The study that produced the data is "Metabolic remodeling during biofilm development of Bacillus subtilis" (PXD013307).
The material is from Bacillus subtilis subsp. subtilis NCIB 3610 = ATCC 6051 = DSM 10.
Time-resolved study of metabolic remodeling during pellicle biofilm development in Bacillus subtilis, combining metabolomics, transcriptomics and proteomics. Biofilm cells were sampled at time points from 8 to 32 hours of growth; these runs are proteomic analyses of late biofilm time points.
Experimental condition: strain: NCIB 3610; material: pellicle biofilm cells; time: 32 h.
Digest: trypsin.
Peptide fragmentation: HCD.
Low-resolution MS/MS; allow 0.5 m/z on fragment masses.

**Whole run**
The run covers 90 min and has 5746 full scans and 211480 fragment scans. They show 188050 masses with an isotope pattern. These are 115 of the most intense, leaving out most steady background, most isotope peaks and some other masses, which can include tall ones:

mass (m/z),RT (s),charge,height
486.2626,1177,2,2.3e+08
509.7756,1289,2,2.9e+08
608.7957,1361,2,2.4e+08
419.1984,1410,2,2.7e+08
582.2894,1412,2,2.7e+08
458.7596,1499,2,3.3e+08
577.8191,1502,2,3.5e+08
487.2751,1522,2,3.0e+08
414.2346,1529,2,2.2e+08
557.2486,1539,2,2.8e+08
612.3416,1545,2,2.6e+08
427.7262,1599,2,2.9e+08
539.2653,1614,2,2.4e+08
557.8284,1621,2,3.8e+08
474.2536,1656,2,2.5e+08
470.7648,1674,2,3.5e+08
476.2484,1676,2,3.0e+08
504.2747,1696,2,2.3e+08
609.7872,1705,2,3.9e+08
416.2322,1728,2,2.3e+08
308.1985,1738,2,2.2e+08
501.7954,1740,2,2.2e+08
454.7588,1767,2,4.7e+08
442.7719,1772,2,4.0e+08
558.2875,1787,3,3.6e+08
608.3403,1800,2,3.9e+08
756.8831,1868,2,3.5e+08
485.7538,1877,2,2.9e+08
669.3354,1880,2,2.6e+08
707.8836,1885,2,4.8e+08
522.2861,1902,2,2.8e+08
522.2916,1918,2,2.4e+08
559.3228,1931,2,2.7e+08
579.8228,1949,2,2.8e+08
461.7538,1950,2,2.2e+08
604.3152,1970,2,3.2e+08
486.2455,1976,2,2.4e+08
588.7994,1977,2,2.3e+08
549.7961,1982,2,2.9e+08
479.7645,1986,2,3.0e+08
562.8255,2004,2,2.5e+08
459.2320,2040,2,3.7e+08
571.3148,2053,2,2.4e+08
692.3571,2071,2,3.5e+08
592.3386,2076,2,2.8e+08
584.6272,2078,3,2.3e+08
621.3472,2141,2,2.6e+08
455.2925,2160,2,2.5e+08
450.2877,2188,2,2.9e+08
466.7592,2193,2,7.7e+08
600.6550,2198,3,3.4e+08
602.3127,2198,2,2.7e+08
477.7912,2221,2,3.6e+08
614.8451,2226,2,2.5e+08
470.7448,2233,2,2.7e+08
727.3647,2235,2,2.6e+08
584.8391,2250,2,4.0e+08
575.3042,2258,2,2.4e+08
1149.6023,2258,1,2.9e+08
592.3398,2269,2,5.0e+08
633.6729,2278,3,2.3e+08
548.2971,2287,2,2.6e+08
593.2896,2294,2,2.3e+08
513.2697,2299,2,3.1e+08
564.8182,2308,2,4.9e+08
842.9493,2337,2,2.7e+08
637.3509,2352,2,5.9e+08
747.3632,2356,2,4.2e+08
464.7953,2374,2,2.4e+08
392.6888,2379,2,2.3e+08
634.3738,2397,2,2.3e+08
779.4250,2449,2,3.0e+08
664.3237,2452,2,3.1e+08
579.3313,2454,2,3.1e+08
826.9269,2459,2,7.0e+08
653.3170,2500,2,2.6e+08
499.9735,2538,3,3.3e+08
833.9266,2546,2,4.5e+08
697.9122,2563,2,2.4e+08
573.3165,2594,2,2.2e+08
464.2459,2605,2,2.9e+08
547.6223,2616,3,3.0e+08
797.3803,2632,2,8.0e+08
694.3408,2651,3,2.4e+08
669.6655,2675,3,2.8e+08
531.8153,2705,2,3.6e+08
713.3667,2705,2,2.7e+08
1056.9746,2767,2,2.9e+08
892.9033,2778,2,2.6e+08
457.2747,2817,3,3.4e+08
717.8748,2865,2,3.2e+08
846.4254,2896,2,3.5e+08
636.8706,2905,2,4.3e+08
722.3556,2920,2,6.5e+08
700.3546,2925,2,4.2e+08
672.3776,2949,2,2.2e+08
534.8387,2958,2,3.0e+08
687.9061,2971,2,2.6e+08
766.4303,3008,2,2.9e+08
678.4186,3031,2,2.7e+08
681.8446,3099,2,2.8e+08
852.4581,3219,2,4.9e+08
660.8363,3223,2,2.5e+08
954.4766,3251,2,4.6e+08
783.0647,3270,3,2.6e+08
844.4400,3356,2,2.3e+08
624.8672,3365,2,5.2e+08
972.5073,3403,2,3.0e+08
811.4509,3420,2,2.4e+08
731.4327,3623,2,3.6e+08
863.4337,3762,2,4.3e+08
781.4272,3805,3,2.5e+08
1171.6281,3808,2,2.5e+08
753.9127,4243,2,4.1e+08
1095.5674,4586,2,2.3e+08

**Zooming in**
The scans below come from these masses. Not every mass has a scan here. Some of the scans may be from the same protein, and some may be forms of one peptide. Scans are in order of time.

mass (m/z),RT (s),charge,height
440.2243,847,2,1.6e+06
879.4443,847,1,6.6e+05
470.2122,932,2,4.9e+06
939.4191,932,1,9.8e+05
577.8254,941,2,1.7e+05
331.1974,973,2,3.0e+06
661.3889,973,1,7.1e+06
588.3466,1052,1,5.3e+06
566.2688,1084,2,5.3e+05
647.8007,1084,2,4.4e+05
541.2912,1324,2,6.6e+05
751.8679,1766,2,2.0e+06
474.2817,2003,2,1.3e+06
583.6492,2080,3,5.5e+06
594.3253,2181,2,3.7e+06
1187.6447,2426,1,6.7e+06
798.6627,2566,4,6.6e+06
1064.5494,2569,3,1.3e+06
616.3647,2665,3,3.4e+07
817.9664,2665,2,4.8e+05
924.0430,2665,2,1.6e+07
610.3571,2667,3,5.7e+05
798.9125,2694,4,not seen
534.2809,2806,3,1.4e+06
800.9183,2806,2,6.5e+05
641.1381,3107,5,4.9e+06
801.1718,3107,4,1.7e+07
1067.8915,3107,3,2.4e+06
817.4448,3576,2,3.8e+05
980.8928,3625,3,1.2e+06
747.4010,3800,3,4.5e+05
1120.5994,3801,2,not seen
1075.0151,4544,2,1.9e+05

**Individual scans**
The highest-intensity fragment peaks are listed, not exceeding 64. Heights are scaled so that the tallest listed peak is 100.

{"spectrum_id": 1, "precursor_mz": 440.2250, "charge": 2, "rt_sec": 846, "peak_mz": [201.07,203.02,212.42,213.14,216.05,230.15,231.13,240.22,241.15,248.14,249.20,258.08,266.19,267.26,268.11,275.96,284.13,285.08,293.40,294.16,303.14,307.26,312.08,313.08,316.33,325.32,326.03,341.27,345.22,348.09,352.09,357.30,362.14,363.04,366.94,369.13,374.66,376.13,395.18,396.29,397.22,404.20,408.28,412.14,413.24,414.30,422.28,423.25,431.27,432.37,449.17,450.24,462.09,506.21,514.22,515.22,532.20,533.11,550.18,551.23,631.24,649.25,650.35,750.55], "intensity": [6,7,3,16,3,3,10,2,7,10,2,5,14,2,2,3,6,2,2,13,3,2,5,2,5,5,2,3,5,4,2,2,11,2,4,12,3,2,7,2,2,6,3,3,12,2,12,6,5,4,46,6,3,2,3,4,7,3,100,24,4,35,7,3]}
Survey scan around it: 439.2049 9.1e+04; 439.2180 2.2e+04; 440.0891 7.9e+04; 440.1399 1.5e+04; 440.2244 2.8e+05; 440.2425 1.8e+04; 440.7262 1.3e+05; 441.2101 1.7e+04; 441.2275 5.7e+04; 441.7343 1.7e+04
Matches: {"ETVTSNTK": "almost certain"}
Ions assigned: a2 203.02 | b2-H2O 213.14 | y2-H2O 230.15 | b2 231.13 | y2 248.14 | b3-H2O 312.08 | y3 362.14 | y3 isotope 363.04 | b4-H2O 413.24 | b4-H2O isotope 414.30 | y4 449.17 | y4 isotope 450.24 | y5-H2O 532.20 | y5 550.18 | y5 isotope 551.23 | y6 649.25 | y6 isotope 650.35

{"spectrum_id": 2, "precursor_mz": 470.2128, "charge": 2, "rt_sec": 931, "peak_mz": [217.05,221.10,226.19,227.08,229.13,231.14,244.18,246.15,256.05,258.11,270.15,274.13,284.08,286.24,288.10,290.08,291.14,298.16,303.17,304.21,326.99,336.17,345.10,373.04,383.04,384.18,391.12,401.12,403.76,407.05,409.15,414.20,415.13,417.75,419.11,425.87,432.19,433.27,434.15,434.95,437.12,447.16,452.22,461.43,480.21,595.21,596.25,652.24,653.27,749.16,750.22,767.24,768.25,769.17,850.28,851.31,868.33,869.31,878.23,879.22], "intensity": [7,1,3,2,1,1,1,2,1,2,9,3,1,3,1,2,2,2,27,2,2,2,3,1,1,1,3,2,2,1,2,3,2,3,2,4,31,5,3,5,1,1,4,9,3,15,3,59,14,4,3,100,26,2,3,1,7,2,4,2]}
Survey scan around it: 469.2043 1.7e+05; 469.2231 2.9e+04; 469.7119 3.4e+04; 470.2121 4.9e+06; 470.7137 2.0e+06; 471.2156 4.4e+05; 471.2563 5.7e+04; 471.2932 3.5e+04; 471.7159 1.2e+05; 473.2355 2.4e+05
Matches: {"ATDGYEGAR": "almost certain"}
Ions assigned: b3-H2O 270.15 | y3 303.17 | b4 345.10 | y4-H2O 414.20 | y4 432.19 | y4 isotope 433.27 | precursor-H2O++ 461.43 | a5 480.21 | y5 595.21 | y5 isotope 596.25 | y6 652.24 | y6 isotope 653.27 | y7 767.24 | y7 isotope 768.25 | y8-H2O 850.28 | y8 868.33 | y8 isotope 869.31

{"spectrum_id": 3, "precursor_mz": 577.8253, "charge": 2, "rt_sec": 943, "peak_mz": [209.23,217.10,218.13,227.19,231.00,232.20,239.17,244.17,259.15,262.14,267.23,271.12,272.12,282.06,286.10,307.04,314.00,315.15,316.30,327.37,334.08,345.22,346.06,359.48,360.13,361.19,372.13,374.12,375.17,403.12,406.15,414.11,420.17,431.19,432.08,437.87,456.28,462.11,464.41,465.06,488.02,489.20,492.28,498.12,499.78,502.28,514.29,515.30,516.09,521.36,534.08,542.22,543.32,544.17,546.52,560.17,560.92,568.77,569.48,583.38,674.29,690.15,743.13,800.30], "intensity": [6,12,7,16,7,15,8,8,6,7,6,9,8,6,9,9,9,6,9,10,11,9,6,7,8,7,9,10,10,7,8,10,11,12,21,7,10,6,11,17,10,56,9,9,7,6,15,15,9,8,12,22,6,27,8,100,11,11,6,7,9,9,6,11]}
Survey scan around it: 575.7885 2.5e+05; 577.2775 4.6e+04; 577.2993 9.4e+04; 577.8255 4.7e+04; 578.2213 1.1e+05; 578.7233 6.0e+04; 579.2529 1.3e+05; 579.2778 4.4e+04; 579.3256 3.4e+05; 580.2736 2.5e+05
Matches: no confident match

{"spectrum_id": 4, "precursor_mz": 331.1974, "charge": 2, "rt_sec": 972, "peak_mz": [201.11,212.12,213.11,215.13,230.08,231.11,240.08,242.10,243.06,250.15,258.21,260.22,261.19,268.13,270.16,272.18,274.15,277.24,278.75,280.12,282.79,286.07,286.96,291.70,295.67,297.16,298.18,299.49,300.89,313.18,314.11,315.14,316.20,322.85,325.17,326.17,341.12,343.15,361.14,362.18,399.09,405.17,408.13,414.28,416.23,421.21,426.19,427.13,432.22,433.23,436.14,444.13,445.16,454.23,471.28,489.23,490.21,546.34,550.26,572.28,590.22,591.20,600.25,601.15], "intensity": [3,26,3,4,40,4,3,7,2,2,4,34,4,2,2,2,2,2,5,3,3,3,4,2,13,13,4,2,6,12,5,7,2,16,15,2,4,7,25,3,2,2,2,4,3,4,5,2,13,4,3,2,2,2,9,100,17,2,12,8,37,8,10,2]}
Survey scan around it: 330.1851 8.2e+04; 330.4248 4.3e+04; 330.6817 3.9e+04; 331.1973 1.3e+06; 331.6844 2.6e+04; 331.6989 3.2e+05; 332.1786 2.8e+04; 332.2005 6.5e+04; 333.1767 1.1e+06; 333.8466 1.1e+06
Matches: {"ATGATLK": "almost certain"}
Ions assigned: b3-H2O 212.12 | b3 230.08 | y2-H2O 242.10 | y2 260.22 | y6++ 295.67 | y3-H2O 343.15 | y3 361.14 | y3 isotope 362.18 | y4-H2O 414.28 | y4 432.22 | y4 isotope 433.23 | y5-H2O 471.28 | y5 489.23 | y5 isotope 490.21 | y6-H2O 572.28 | y6 590.22 | y6 isotope 591.20

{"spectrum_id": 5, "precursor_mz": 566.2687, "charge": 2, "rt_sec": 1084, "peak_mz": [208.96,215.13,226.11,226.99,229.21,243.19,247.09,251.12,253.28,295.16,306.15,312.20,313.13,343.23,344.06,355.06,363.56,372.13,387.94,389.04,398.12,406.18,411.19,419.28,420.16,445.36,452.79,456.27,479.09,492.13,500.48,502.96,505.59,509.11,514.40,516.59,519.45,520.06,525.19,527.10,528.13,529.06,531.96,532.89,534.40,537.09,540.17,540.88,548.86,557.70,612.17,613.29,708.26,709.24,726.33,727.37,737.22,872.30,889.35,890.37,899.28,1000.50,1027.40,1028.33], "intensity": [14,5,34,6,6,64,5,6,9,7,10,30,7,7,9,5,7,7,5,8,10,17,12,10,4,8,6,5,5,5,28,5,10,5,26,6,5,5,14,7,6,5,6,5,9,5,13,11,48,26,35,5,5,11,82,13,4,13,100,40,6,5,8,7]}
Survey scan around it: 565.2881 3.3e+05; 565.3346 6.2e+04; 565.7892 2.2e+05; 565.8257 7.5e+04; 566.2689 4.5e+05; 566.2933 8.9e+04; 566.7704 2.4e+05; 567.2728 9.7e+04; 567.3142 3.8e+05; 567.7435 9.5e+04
Matches: {"NQYNSNVHR": "almost certain"}
Ions assigned: a2 215.13 | b2-NH3 226.11 | b2 243.19 | y2-NH3 295.16 | y2 312.20 | b3-NH3 389.04 | b3 406.18 | y3 411.19 | y7++ 445.36 | a4 492.13 | b4 520.06 | y4 525.19 | y5 612.17 | y5 isotope 613.29 | y6-H2O 708.26 | y6-NH3 709.24 | y6 726.33 | y6 isotope 727.37 | y7-NH3 872.30 | y7 889.35 | y7 isotope 890.37 | y8-NH3 1000.50

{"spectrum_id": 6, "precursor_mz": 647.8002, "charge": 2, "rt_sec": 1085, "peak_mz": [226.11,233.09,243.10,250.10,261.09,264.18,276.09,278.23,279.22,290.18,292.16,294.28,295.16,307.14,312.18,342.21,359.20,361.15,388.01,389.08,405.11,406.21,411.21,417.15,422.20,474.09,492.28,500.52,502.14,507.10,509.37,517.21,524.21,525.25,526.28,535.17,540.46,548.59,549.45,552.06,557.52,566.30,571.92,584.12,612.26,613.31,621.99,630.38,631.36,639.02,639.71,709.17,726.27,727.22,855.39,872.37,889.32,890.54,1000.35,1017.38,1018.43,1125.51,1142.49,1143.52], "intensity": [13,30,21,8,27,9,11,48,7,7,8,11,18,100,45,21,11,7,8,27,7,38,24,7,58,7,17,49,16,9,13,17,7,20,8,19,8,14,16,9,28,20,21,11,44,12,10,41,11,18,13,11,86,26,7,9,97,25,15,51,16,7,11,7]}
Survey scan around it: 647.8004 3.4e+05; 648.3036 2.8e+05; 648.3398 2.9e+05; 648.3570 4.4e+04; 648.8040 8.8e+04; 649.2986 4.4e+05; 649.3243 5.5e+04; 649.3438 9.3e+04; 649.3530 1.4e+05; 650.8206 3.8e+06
Relative to scan 5, the neutral mass is about 163.06 Da heavier. The two peak together, so the shorter may have broken off the longer in the ion source. The peaks in common include scan 5's y2, y3, y4, y5, y6 and y7. Shifted by that mass: that scan's b2 to 406.21 (b3 here).
Matches: {"YNQYNSNVHR": "almost certain"}
Ions assigned: a2 250.10 | b2-NH3 261.09 | b2 278.23 | y2-H2O 294.28 | y2-NH3 295.16 | y5++ 307.14 | y2 312.18 | b3-H2O 388.01 | b3-NH3 389.08 | b3 406.21 | y3 411.21 | y8++ 509.37 | y4 525.25 | y4 isotope 526.28 | b4-NH3 552.06 | y9++ 566.30 | y5 612.26 | y5 isotope 613.31 | precursor-H2O++ 639.02 | y6 726.27 | y6 isotope 727.22 | y7-NH3 872.37 | y7 889.32 | y8-NH3 1000.35 | y8 1017.38 | y8 isotope 1018.43

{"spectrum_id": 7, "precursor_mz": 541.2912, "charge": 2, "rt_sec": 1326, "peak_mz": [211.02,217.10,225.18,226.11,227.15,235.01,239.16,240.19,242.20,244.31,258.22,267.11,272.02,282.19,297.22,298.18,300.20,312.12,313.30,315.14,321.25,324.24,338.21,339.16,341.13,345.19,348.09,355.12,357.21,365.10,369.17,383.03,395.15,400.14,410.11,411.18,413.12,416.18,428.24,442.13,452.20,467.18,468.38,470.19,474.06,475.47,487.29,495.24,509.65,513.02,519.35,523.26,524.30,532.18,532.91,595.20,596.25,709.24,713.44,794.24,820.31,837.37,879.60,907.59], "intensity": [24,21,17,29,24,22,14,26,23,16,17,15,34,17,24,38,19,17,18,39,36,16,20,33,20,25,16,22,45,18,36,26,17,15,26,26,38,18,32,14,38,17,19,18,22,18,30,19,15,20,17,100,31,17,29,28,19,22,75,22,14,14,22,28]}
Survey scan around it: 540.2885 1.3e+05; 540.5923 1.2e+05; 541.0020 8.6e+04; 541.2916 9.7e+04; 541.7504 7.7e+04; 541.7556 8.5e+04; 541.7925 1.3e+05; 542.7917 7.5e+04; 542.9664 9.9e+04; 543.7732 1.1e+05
Matches: {"[Gln->pyro-Glu]-QTRPEAAGLR": "almost certain"}
Ions assigned: y5++ 244.31 | b5++ 298.18 | a3 341.13 | y3 345.19 | y7++ 357.21 | b3 369.17 | y4 416.18 | y5 487.29 | precursor-H2O++ 532.18 | b5 595.20 | y7 713.44

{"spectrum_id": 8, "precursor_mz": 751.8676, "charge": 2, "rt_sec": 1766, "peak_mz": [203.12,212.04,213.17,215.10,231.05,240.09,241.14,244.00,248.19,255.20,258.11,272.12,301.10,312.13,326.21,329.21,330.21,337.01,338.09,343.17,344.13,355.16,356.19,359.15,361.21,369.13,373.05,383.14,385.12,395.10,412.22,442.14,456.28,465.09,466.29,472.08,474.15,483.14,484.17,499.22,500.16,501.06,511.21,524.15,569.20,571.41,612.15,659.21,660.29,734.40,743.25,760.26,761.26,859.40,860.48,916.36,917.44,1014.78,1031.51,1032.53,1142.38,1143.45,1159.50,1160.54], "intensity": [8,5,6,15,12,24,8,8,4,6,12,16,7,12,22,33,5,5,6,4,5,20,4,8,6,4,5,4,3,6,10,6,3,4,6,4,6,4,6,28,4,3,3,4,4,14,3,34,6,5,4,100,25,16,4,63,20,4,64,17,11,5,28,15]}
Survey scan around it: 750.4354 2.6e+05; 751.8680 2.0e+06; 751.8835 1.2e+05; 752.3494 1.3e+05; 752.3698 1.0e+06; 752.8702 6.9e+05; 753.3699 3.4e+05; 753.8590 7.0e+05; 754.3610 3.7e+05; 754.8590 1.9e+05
Matches: {"LTEQDGVTC[Carbamidomethyl]GLGPR": "almost certain"}
Ions assigned: b2 215.10 | y2-NH3 255.20 | y2 272.12 | y3-NH3 312.13 | b3-H2O 326.21 | y3 329.21 | b3 344.13 | y4 442.14 | b4 472.08 | y5 499.22 | y5 isotope 500.16 | b5-H2O 569.20 | y11-H2O++ 571.41 | y6 659.21 | y6 isotope 660.29 | y7 760.26 | y7 isotope 761.26 | y8 859.40 | y8 isotope 860.48 | y9 916.36 | y9 isotope 917.44 | y10 1031.51 | y10 isotope 1032.53 | y11-NH3 1142.38 | y11-NH3 isotope 1143.45 | y11 1159.50 | y11 isotope 1160.54

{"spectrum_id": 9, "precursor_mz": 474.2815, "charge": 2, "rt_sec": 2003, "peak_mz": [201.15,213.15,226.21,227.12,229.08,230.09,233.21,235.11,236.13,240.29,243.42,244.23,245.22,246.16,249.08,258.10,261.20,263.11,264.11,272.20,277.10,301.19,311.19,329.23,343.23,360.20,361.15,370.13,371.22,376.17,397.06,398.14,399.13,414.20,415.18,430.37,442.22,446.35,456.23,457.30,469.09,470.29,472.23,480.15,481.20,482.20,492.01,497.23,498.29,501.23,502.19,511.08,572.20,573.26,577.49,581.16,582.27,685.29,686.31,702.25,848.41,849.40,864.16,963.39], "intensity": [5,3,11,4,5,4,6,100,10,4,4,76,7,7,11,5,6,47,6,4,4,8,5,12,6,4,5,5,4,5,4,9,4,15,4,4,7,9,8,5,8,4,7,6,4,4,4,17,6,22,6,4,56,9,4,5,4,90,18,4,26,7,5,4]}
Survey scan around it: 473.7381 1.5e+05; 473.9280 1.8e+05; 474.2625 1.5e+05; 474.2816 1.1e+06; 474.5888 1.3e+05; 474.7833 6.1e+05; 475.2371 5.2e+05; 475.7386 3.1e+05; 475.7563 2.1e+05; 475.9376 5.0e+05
Matches: {"VYIASGLPK": "almost certain"}
Ions assigned: a2 235.11 | y2 244.23 | b2 263.11 | b3 376.17 | y4 414.20 | y4 isotope 415.18 | y5 501.23 | y5 isotope 502.19 | y6 572.20 | y7 685.29 | y8 848.41 | y8 isotope 849.40

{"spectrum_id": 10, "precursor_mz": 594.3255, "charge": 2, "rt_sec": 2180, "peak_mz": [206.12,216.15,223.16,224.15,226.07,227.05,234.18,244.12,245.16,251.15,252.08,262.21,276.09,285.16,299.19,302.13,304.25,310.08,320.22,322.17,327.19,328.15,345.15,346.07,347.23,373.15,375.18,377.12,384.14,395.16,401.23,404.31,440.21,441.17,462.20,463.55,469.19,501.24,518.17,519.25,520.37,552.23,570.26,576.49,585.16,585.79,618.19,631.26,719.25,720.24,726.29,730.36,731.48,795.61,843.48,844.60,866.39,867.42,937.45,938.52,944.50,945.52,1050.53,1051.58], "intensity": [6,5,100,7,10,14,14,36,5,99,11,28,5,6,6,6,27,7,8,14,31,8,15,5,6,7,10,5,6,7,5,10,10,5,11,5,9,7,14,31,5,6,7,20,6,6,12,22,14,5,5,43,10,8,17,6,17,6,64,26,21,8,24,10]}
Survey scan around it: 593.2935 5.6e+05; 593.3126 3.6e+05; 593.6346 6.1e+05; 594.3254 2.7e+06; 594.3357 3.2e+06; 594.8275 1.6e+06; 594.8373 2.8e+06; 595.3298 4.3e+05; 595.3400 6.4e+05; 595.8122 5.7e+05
Matches: {"HLAFTVGSLDK": "almost certain"}
Ions assigned: a2 223.16 | y2-H2O 244.12 | b2 251.15 | y2 262.21 | b3-H2O 304.25 | b3 322.17 | y3 375.18 | y4 462.20 | b4 469.19 | y5-H2O 501.24 | y5 519.25 | y5 isotope 520.37 | b5-H2O 552.23 | b5 570.26 | y6 618.19 | y7 719.25 | y7 isotope 720.24 | b7 726.29 | y8 866.39 | y8 isotope 867.42 | y9 937.45 | y9 isotope 938.52 | y10 1050.53 | y10 isotope 1051.58

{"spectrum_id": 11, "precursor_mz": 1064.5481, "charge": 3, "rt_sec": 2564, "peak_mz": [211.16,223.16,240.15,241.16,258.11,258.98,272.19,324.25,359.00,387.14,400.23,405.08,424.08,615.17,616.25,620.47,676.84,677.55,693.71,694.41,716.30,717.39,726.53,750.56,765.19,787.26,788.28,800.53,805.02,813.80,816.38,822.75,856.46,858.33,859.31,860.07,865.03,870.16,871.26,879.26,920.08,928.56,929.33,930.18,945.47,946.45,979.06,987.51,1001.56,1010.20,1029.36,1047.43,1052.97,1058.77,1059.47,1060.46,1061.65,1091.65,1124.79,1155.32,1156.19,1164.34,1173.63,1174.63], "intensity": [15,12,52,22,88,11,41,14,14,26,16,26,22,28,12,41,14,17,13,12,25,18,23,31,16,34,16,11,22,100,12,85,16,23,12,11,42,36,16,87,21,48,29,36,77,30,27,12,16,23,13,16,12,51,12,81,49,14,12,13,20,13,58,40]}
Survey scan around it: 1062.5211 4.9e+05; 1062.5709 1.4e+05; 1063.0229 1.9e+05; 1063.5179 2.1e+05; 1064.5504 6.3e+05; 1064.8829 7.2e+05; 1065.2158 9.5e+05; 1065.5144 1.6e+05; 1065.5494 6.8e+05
Matches: {"EQFPILHQQVNGHDLVYLDSAATSQKPR": "almost certain"}
Ions assigned: b2 258.11 | y2 272.19 | b3-H2O 387.14 | y3 400.23 | b3 405.08 | b5 or y5 615.17 | y6 716.30 | y7 787.26 | y7 isotope 788.28 | b14++ 822.75 | y8 858.33 | y8 isotope 859.31 | b15++ 879.26 | b16++ 928.56 | y9 945.47 | y9 isotope 946.45 | y26+++ 979.06 | b17++ 1010.20 | precursor-H2O+++ 1058.77 | y10 1060.46 | y10 isotope 1061.65 | y21++ 1164.34 | y11 1173.63 | y11 isotope 1174.63

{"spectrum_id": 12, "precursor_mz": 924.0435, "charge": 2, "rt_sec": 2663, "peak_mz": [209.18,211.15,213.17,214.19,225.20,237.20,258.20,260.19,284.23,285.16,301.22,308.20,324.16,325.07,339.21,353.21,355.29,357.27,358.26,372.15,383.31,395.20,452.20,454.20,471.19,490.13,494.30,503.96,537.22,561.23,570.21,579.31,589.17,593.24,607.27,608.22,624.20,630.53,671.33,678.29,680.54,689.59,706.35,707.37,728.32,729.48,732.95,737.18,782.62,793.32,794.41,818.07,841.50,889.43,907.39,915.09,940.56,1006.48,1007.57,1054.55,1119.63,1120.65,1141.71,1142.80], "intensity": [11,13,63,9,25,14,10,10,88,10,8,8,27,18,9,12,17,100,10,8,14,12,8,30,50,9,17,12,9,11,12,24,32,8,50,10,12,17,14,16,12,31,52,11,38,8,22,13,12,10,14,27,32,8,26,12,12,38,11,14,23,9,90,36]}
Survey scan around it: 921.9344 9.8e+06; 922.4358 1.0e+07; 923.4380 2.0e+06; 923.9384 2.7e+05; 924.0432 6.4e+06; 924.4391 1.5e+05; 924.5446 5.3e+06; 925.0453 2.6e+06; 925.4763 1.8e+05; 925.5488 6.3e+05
Matches: {"IVAVSHVSNVLGTVNPIK": "almost certain"}
Ions assigned: b2 213.17 | y2 260.19 | b3 284.23 | y3-H2O 339.21 | a4 355.29 | y3 357.27 | y3 isotope 358.26 | b4 383.31 | b5-H2O 452.20 | y4-NH3 or b9++ 454.20 | y4 471.19 | y5 570.21 | a6 579.31 | b6-H2O or b12++ 589.17 | b6 607.27 | b6 isotope 608.22 | y6 671.33 | a7 678.29 | y13++ 689.59 | b7 706.35 | b7 isotope 707.37 | y7 728.32 | y7 isotope 729.48 | y14++ 732.95 | y15++ 782.62 | b8 793.32 | y16++ 818.07 | y8 841.50 | b9-H2O 889.43 | b9 907.39 | precursor-H2O++ 915.09 | y9 940.56 | b10 1006.48 | b10 isotope 1007.57 | y10 1054.55 | b11 1119.63 | b11 isotope 1120.65 | y11 1141.71 | y11 isotope 1142.80

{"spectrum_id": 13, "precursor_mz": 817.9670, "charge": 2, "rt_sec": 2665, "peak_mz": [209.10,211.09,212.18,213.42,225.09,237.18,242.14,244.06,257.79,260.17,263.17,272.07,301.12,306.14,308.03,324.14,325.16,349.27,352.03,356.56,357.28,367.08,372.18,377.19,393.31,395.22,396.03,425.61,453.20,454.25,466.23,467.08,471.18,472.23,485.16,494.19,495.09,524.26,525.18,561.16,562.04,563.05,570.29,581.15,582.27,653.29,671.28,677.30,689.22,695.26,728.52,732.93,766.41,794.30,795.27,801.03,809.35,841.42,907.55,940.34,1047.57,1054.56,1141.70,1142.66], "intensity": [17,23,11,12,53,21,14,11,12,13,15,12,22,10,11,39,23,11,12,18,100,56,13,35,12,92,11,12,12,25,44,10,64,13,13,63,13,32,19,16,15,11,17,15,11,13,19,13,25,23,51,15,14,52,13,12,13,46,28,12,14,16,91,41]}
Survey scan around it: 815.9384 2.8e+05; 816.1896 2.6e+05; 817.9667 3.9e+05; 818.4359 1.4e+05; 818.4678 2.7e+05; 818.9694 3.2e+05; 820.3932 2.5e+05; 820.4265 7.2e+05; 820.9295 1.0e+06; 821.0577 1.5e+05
Relative to scan 12, the neutral mass is about 212.15 Da lighter. The two peak together, so the shorter may have broken off the longer in the ion source. Shared peaks include that scan's y5, y6, y7, y8, y9, y10, y11 and y14++. Moved by the same mass: that scan's b6 to 395.22 (b4 here), b7 to 494.19 (b5 here), b8 to 581.15 (b6 here), b9 to 695.26 (b7 here), b10 to 794.30 (b8 here).
Matches: {"AVSHVSNVLGTVNPIK": "almost certain"}
Ions assigned: y2-H2O 242.14 | y2 260.17 | y3 357.28 | a4 367.08 | b4-H2O 377.19 | b4 395.22 | b4 isotope 396.03 | y4-H2O 453.20 | y4-NH3 or b9++ 454.25 | a5 466.23 | y4 471.18 | y4 isotope 472.23 | b5 494.19 | b5 isotope 495.09 | y5 570.29 | b6 581.15 | y6-H2O 653.29 | y6 671.28 | b7-H2O 677.30 | b7 695.26 | y7 728.52 | y14++ 732.93 | b8 794.30 | b8 isotope 795.27 | y8 841.42 | b9 907.55 | y9 940.34 | b11-H2O 1047.57 | y10 1054.56 | y11 1141.70 | y11 isotope 1142.66

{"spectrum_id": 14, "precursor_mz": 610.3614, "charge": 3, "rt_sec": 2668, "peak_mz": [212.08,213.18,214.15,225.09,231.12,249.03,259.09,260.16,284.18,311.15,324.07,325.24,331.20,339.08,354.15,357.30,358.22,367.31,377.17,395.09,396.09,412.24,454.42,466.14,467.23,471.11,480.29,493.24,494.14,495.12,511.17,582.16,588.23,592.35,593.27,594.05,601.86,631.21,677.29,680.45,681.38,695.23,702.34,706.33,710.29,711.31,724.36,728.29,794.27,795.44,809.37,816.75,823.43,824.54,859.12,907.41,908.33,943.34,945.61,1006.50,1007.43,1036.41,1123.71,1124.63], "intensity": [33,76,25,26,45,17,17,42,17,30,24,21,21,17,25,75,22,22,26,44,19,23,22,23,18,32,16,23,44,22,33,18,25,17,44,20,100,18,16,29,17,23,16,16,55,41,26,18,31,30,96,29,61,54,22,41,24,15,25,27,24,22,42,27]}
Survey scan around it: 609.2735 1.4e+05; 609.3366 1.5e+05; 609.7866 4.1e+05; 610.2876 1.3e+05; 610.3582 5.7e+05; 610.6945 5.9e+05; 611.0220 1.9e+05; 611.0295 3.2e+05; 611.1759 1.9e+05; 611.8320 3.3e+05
Against scan 12, the neutral mass is about 18.01 Da lighter. Shared peaks include scan 12's b2, b3, b7, b9, b10, y2, y3 and y4. Shifted by that mass, divided by the ion's charge: scan 12's y7 to 710.29, y8 to 823.43, y10 to 1036.41, y11 to 1123.71, y14++ to 724.36.
Matches: {"IVAVSHVSNVLGT[Dehydrated]VNPIK": "more likely than not"}
Ions assigned: b2 213.18 | y2 260.16 | b3 284.18 | y3 357.30 | y3 isotope 358.22 | y8++ 412.24 | b9++ 454.42 | y4 471.11 | b7 706.33 | y7 710.29 | y14++ 724.36 | y16++ 809.37 | y8 823.43 | b9 907.41 | b9 isotope 908.33 | b10 1006.50 | y10 1036.41 | y11 1123.71 | y11 isotope 1124.63

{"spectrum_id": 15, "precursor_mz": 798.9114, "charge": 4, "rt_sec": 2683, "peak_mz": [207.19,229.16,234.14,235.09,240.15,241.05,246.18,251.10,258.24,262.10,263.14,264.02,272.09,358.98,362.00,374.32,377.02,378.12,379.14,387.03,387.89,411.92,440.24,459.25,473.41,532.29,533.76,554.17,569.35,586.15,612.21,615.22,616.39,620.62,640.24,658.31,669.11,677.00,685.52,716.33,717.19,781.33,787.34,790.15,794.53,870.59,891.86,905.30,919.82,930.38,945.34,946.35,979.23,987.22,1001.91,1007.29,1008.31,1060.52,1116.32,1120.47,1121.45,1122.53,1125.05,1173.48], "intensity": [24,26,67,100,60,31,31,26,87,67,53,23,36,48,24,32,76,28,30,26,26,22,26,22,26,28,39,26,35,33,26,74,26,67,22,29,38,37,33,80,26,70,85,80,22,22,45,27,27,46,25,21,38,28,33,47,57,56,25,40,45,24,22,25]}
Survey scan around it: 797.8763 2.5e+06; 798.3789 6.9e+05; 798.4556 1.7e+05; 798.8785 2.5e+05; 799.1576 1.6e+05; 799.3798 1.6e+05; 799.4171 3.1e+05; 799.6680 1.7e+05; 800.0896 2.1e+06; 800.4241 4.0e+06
Compared with scan 11, the neutral mass is about 0.99 Da heavier. The peaks in common include that scan's y2, y6, y7, y9, y10, y11 and y26+++.
Matches: {"EQFPILHQQVN[Deamidated]GHDLVYLDSAATSQKPR": "about even", "EQFPILHQQVNGHDLVYLDSAATSQKPR isolated at M+1": "less likely"}
The extra dalton could be deamidation or an isotope peak.
Ions assigned (first sequence): y2 272.09 | a3 377.02 | b3-H2O 387.03 | y9++ 473.41 | b5 or y5 615.22 | y18+++ 658.31 | y6 716.33 | y6 isotope 717.19 | y7 787.34 | precursor-H2O++++ 794.53 | b15-H2O++ 870.59 | y25+++ 930.38 | y9 945.34 | y26+++ 979.23 | y18++ 987.22 | y10 1060.52 | b9 1121.45 | b9 isotope 1122.53 | b19++ 1125.05 | y11 1173.48

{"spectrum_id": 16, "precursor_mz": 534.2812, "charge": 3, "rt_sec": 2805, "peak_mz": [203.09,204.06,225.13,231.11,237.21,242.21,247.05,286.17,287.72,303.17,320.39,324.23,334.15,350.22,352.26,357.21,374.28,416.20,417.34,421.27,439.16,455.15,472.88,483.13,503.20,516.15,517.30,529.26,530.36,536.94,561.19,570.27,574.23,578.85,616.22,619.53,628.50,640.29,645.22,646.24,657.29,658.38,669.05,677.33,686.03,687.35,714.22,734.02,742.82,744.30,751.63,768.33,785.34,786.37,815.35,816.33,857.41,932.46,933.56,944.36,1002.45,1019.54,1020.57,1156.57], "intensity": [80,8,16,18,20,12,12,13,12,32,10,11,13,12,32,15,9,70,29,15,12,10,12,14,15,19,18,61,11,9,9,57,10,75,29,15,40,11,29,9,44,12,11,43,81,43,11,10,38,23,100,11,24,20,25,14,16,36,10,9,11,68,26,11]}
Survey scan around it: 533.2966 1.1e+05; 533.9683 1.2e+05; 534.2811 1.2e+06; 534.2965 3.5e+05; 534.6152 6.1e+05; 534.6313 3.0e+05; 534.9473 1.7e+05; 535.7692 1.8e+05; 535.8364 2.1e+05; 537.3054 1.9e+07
Matches: {"VMDVHSFQQLLQR": "almost certain"}
Ions assigned: a2 203.09 | b2 231.11 | y2 303.17 | y3 416.20 | b8++ 472.88 | y4 529.26 | y4 isotope 530.36 | b9++ 536.94 | y9++ 578.85 | y10++ 628.50 | y5-NH3 640.29 | y5 657.29 | y5 isotope 658.38 | y11++ 686.03 | y12++ 751.63 | y6-NH3 768.33 | y6 785.34 | y7 932.46 | y7 isotope 933.56 | b8 944.36 | y8-NH3 1002.45 | y8 1019.54 | y8 isotope 1020.57 | y9 1156.57

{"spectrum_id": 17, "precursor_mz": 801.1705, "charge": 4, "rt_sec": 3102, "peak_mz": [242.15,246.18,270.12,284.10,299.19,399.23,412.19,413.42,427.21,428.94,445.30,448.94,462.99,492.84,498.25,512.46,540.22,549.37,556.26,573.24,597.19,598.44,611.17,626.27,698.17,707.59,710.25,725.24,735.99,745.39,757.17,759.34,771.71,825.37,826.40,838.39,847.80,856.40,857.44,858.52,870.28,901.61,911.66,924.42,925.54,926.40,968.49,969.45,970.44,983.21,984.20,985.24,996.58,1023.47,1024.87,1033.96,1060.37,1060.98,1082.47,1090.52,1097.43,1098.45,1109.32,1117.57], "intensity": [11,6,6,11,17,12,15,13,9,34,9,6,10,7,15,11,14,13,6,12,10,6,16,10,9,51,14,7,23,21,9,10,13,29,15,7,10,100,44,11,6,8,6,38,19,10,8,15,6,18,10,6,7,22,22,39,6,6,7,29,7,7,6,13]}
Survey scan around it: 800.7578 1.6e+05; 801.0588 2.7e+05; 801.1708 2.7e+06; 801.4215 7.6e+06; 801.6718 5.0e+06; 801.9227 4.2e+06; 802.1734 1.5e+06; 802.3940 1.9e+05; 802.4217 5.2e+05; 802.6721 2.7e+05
Matches: {"ANLKPGDEVVITYMEHHANIIPWQQAVK": "almost certain"}
Ions assigned: y2 246.18 | b3 or y3-H2O 299.19 | a4 399.23 | b4 427.21 | y7++ 428.94 | y4 445.30 | b9++ 462.99 | b10++ 512.46 | y5-NH3 556.26 | y5 573.24 | b19+++ 707.59 | y6 759.34 | b8 825.37 | b8 isotope 826.40 | y7-H2O 838.39 | y7 856.40 | y7 isotope 857.44 | y15++ 901.61 | b9 924.42 | b9 isotope 925.54 | y8 969.45 | y8 isotope 970.44 | y16++ 983.21 | b10 1023.47 | y17++ 1033.96 | b19++ 1060.98 | y9 1082.47 | y18++ 1090.52

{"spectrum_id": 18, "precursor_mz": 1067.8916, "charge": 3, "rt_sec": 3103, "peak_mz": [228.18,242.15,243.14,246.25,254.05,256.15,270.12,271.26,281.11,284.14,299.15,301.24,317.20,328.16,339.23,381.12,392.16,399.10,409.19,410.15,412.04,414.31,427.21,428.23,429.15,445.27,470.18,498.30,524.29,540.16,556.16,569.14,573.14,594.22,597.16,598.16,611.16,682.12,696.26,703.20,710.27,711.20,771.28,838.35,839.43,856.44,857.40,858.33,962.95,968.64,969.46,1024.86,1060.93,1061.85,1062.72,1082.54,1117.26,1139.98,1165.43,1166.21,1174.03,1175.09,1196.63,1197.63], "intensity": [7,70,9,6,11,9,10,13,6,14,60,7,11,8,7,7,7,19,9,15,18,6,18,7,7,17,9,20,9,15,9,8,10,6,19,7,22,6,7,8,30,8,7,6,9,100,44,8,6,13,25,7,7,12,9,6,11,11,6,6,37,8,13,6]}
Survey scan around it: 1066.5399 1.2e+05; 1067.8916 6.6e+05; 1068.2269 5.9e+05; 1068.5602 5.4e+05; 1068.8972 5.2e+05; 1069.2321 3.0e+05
The same neutral mass as scan 17, in a different charge state and at about the same time. Shared peaks include scan 17's b4, y2, y4, y7, y8 and y9.
Matches: {"ANLKPGDEVVITYMEHHANIIPWQQAVK": "almost certain"}
Ions assigned: y2-H2O 228.18 | y2 246.25 | b3-H2O 281.11 | b3 299.15 | y3 317.20 | b4-H2O 409.19 | b4-NH3 410.15 | b4 427.21 | y4 445.27 | b5 524.29 | b11++ 569.14 | b7 696.26 | y7-H2O 838.35 | y7-NH3 839.43 | y7 856.44 | y7 isotope 857.40 | y8 969.46 | precursor-H2O+++ 1061.85 | y9 1082.54 | b20++ 1117.26 | y19++ 1139.98 | b21++ 1174.03 | y10 1196.63 | y10 isotope 1197.63

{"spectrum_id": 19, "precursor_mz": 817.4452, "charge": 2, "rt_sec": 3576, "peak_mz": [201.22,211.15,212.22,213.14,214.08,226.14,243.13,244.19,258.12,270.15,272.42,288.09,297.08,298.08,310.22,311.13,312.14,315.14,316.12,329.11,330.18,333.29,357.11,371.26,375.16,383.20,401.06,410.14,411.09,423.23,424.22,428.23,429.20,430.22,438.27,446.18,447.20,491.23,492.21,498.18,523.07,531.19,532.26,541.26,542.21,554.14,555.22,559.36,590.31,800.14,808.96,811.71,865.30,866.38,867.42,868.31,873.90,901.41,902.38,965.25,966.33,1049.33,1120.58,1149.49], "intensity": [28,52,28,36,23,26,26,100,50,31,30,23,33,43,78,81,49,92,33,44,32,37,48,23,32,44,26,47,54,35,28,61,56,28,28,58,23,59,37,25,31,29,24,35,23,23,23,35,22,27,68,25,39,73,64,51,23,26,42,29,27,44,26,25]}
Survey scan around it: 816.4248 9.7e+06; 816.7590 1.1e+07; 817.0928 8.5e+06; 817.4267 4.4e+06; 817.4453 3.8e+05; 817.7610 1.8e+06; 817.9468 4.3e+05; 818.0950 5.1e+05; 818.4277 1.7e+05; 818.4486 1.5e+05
Matches: {"QGEISAFSAIVSSLPK": "highly likely"}
Ions assigned: y2-H2O 226.14 | y2 244.19 | b3-H2O 297.08 | b3-NH3 298.08 | b3 315.14 | y3 357.11 | b4-H2O 410.14 | b4 428.23 | b5-NH3 498.18 | y5 531.19 | y9 901.41

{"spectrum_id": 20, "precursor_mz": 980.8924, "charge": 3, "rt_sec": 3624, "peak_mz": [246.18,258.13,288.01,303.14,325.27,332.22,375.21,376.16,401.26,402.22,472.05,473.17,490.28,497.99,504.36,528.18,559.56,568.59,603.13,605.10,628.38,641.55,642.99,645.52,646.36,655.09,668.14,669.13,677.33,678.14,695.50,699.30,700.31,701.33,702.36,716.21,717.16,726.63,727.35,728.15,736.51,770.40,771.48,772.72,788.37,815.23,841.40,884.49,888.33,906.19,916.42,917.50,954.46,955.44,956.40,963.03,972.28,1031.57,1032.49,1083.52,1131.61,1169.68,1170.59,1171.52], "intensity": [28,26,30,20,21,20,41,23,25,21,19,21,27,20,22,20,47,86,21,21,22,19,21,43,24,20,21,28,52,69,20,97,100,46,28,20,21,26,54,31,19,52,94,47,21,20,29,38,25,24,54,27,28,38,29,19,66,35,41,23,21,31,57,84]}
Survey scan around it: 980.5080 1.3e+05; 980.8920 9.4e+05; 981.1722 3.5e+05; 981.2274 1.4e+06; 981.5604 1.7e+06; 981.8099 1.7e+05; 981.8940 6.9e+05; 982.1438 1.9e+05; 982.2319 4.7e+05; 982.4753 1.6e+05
Matches: none found

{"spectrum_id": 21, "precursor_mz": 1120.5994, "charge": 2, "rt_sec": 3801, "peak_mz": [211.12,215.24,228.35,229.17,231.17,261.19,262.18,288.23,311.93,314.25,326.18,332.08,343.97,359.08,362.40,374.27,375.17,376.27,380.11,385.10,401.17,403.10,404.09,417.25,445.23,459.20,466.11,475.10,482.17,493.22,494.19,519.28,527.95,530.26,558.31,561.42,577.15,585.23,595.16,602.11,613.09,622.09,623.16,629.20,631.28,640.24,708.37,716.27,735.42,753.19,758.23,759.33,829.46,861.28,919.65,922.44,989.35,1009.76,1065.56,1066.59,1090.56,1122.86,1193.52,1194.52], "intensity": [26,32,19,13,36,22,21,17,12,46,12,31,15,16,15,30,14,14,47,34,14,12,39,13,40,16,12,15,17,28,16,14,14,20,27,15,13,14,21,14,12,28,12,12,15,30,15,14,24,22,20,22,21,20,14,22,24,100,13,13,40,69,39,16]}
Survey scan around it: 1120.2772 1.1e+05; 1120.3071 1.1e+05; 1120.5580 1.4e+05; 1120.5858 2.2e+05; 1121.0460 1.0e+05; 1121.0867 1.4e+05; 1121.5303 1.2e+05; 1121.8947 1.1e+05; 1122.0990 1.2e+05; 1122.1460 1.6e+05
Matches: {"TETAPLYALSAISYQTELLR": "almost certain"}
Ions assigned: b2 231.17 | y2 288.23 | b3 332.08 | b4-H2O 385.10 | y3 401.17 | b4 403.10 | b5-H2O 482.17 | y4 530.26 | a6 585.23 | b6-H2O 595.16 | b6 613.09 | y5 631.28 | b7-H2O 758.23 | y6 759.33 | b8-H2O 829.46 | y16++ 919.65 | y7 922.44 | y8 1009.76 | y9 1122.86 | y10 1193.52 | y10 isotope 1194.52

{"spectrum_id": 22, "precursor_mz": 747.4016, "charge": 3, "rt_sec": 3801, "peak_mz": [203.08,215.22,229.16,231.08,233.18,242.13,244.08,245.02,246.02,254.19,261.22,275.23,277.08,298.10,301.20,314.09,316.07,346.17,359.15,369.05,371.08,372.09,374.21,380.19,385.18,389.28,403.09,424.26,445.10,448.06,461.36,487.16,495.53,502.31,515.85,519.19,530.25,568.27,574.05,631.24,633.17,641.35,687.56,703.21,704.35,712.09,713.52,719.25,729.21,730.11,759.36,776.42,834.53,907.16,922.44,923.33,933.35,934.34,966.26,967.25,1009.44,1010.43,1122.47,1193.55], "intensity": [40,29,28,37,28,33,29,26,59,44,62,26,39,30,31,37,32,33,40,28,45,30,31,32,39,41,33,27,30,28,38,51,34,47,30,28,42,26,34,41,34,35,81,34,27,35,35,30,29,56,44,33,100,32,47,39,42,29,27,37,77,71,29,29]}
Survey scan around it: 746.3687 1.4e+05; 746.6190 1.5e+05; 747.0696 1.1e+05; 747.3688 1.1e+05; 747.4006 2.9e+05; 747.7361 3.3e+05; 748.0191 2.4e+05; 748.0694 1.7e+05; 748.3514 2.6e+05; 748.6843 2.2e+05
Same neutral mass as scan 21, at another charge and at about the same time. The peaks in common include that scan's b4, y4, y5, y6, y7, y8, y9 and y10.
Matches: {"TETAPLYALSAISYQTELLR": "almost certain"}
Ions assigned: a2 203.08 | b2 231.08 | b3-H2O 314.09 | b4 403.09 | b8++ 424.26 | y4 530.25 | y5 631.24 | y6 759.36 | b7 776.42 | y7 922.44 | y8 1009.44 | y9 1122.47 | y10 1193.55

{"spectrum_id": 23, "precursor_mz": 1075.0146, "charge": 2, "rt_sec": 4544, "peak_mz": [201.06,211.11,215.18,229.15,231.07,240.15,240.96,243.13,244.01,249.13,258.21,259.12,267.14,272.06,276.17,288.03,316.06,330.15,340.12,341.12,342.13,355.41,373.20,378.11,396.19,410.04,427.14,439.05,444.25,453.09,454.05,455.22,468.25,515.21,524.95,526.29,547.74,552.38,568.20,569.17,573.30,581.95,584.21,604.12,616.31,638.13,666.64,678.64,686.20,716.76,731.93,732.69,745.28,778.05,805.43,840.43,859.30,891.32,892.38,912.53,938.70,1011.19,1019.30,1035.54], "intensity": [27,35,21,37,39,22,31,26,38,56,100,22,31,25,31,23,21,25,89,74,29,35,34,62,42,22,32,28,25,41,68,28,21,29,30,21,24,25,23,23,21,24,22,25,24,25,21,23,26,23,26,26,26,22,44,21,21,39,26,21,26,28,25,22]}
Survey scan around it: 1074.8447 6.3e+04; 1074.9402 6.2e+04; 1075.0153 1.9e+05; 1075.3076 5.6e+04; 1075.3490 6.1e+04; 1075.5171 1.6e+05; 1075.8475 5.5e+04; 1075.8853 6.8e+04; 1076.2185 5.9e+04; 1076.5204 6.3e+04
Matches: {"FTFFFDPDQLPLELYEQ": "highly likely"}
Ions assigned: b2-H2O 231.07 | b2 249.13 | y2 276.17 | b3-H2O 378.11 | b3 396.19 | y3 439.05 | a4 515.21 | y4 552.38 | b6 805.43 | y7 891.32 | y7 isotope 892.38

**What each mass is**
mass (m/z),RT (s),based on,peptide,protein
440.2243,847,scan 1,ETVTSNTK,sufS
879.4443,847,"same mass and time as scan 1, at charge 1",ETVTSNTK,sufS
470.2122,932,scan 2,ATDGYEGAR,sufS
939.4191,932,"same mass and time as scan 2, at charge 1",ATDGYEGAR,sufS
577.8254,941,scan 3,no label,-
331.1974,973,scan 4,ATGATLK,sufS
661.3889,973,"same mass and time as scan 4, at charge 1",ATGATLK,sufS
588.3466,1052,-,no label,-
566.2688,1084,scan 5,NQYNSNVHR,sufS
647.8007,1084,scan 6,YNQYNSNVHR,sufS
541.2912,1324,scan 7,[Gln->pyro-Glu]-QTRPEAAGLR,ywkD
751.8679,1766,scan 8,LTEQDGVTC[Carbamidomethyl]GLGPR,rsmE
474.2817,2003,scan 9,VYIASGLPK,rsmE
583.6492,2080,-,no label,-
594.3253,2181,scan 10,HLAFTVGSLDK,ywkD
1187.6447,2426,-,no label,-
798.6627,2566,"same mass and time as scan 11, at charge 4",EQFPILHQQVNGHDLVYLDSAATSQKPR,sufS
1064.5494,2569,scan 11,EQFPILHQQVNGHDLVYLDSAATSQKPR,sufS
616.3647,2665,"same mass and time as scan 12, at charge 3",IVAVSHVSNVLGTVNPIK,sufS
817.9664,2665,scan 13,AVSHVSNVLGTVNPIK,sufS
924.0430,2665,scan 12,IVAVSHVSNVLGTVNPIK,sufS
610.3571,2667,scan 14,IVAVSHVSNVLGT[Dehydrated]VNPIK (uncertain),"sufS, if the peptide is right"
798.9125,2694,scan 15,EQFPILHQQVN[Deamidated]GHDLVYLDSAATSQKPR (uncertain),"sufS, if the peptide is right"
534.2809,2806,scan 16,VMDVHSFQQLLQR,rsmE
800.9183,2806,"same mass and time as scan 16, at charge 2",VMDVHSFQQLLQR,rsmE
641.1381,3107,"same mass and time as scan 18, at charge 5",ANLKPGDEVVITYMEHHANIIPWQQAVK,sufS
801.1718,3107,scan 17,ANLKPGDEVVITYMEHHANIIPWQQAVK,sufS
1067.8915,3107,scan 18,ANLKPGDEVVITYMEHHANIIPWQQAVK,sufS
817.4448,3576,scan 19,QGEISAFSAIVSSLPK,rsmE
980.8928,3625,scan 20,no label,-
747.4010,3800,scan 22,TETAPLYALSAISYQTELLR,rsmE
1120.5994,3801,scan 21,TETAPLYALSAISYQTELLR,rsmE
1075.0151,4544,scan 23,FTFFFDPDQLPLELYEQ,ywkD

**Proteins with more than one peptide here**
- Scans 1, 2, 4, 5, 6, 11, 12, 13, 17 and 18: 9 peptides of Cysteine desulfurase SufS (sufS, O32164). These scans cover residues 8-35, 45-54, 63-71, 106-140 and 157-182 of its 406 residues. Scans 14 and 15 may belong here too.
- Scans 7, 10 and 23: 3 peptides of Uncharacterized protein YwkD (ywkD, P45871). These scans cover residues 67-87 and 112-128 of its 128 residues.
- Scans 8, 9, 16, 19, 21 and 22: 5 peptides of Ribosomal RNA small subunit methyltransferase E (rsmE, P54461). These scans cover residues 81-89, 151-163, 180-195, 217-230 and 234-253 of its 256 residues.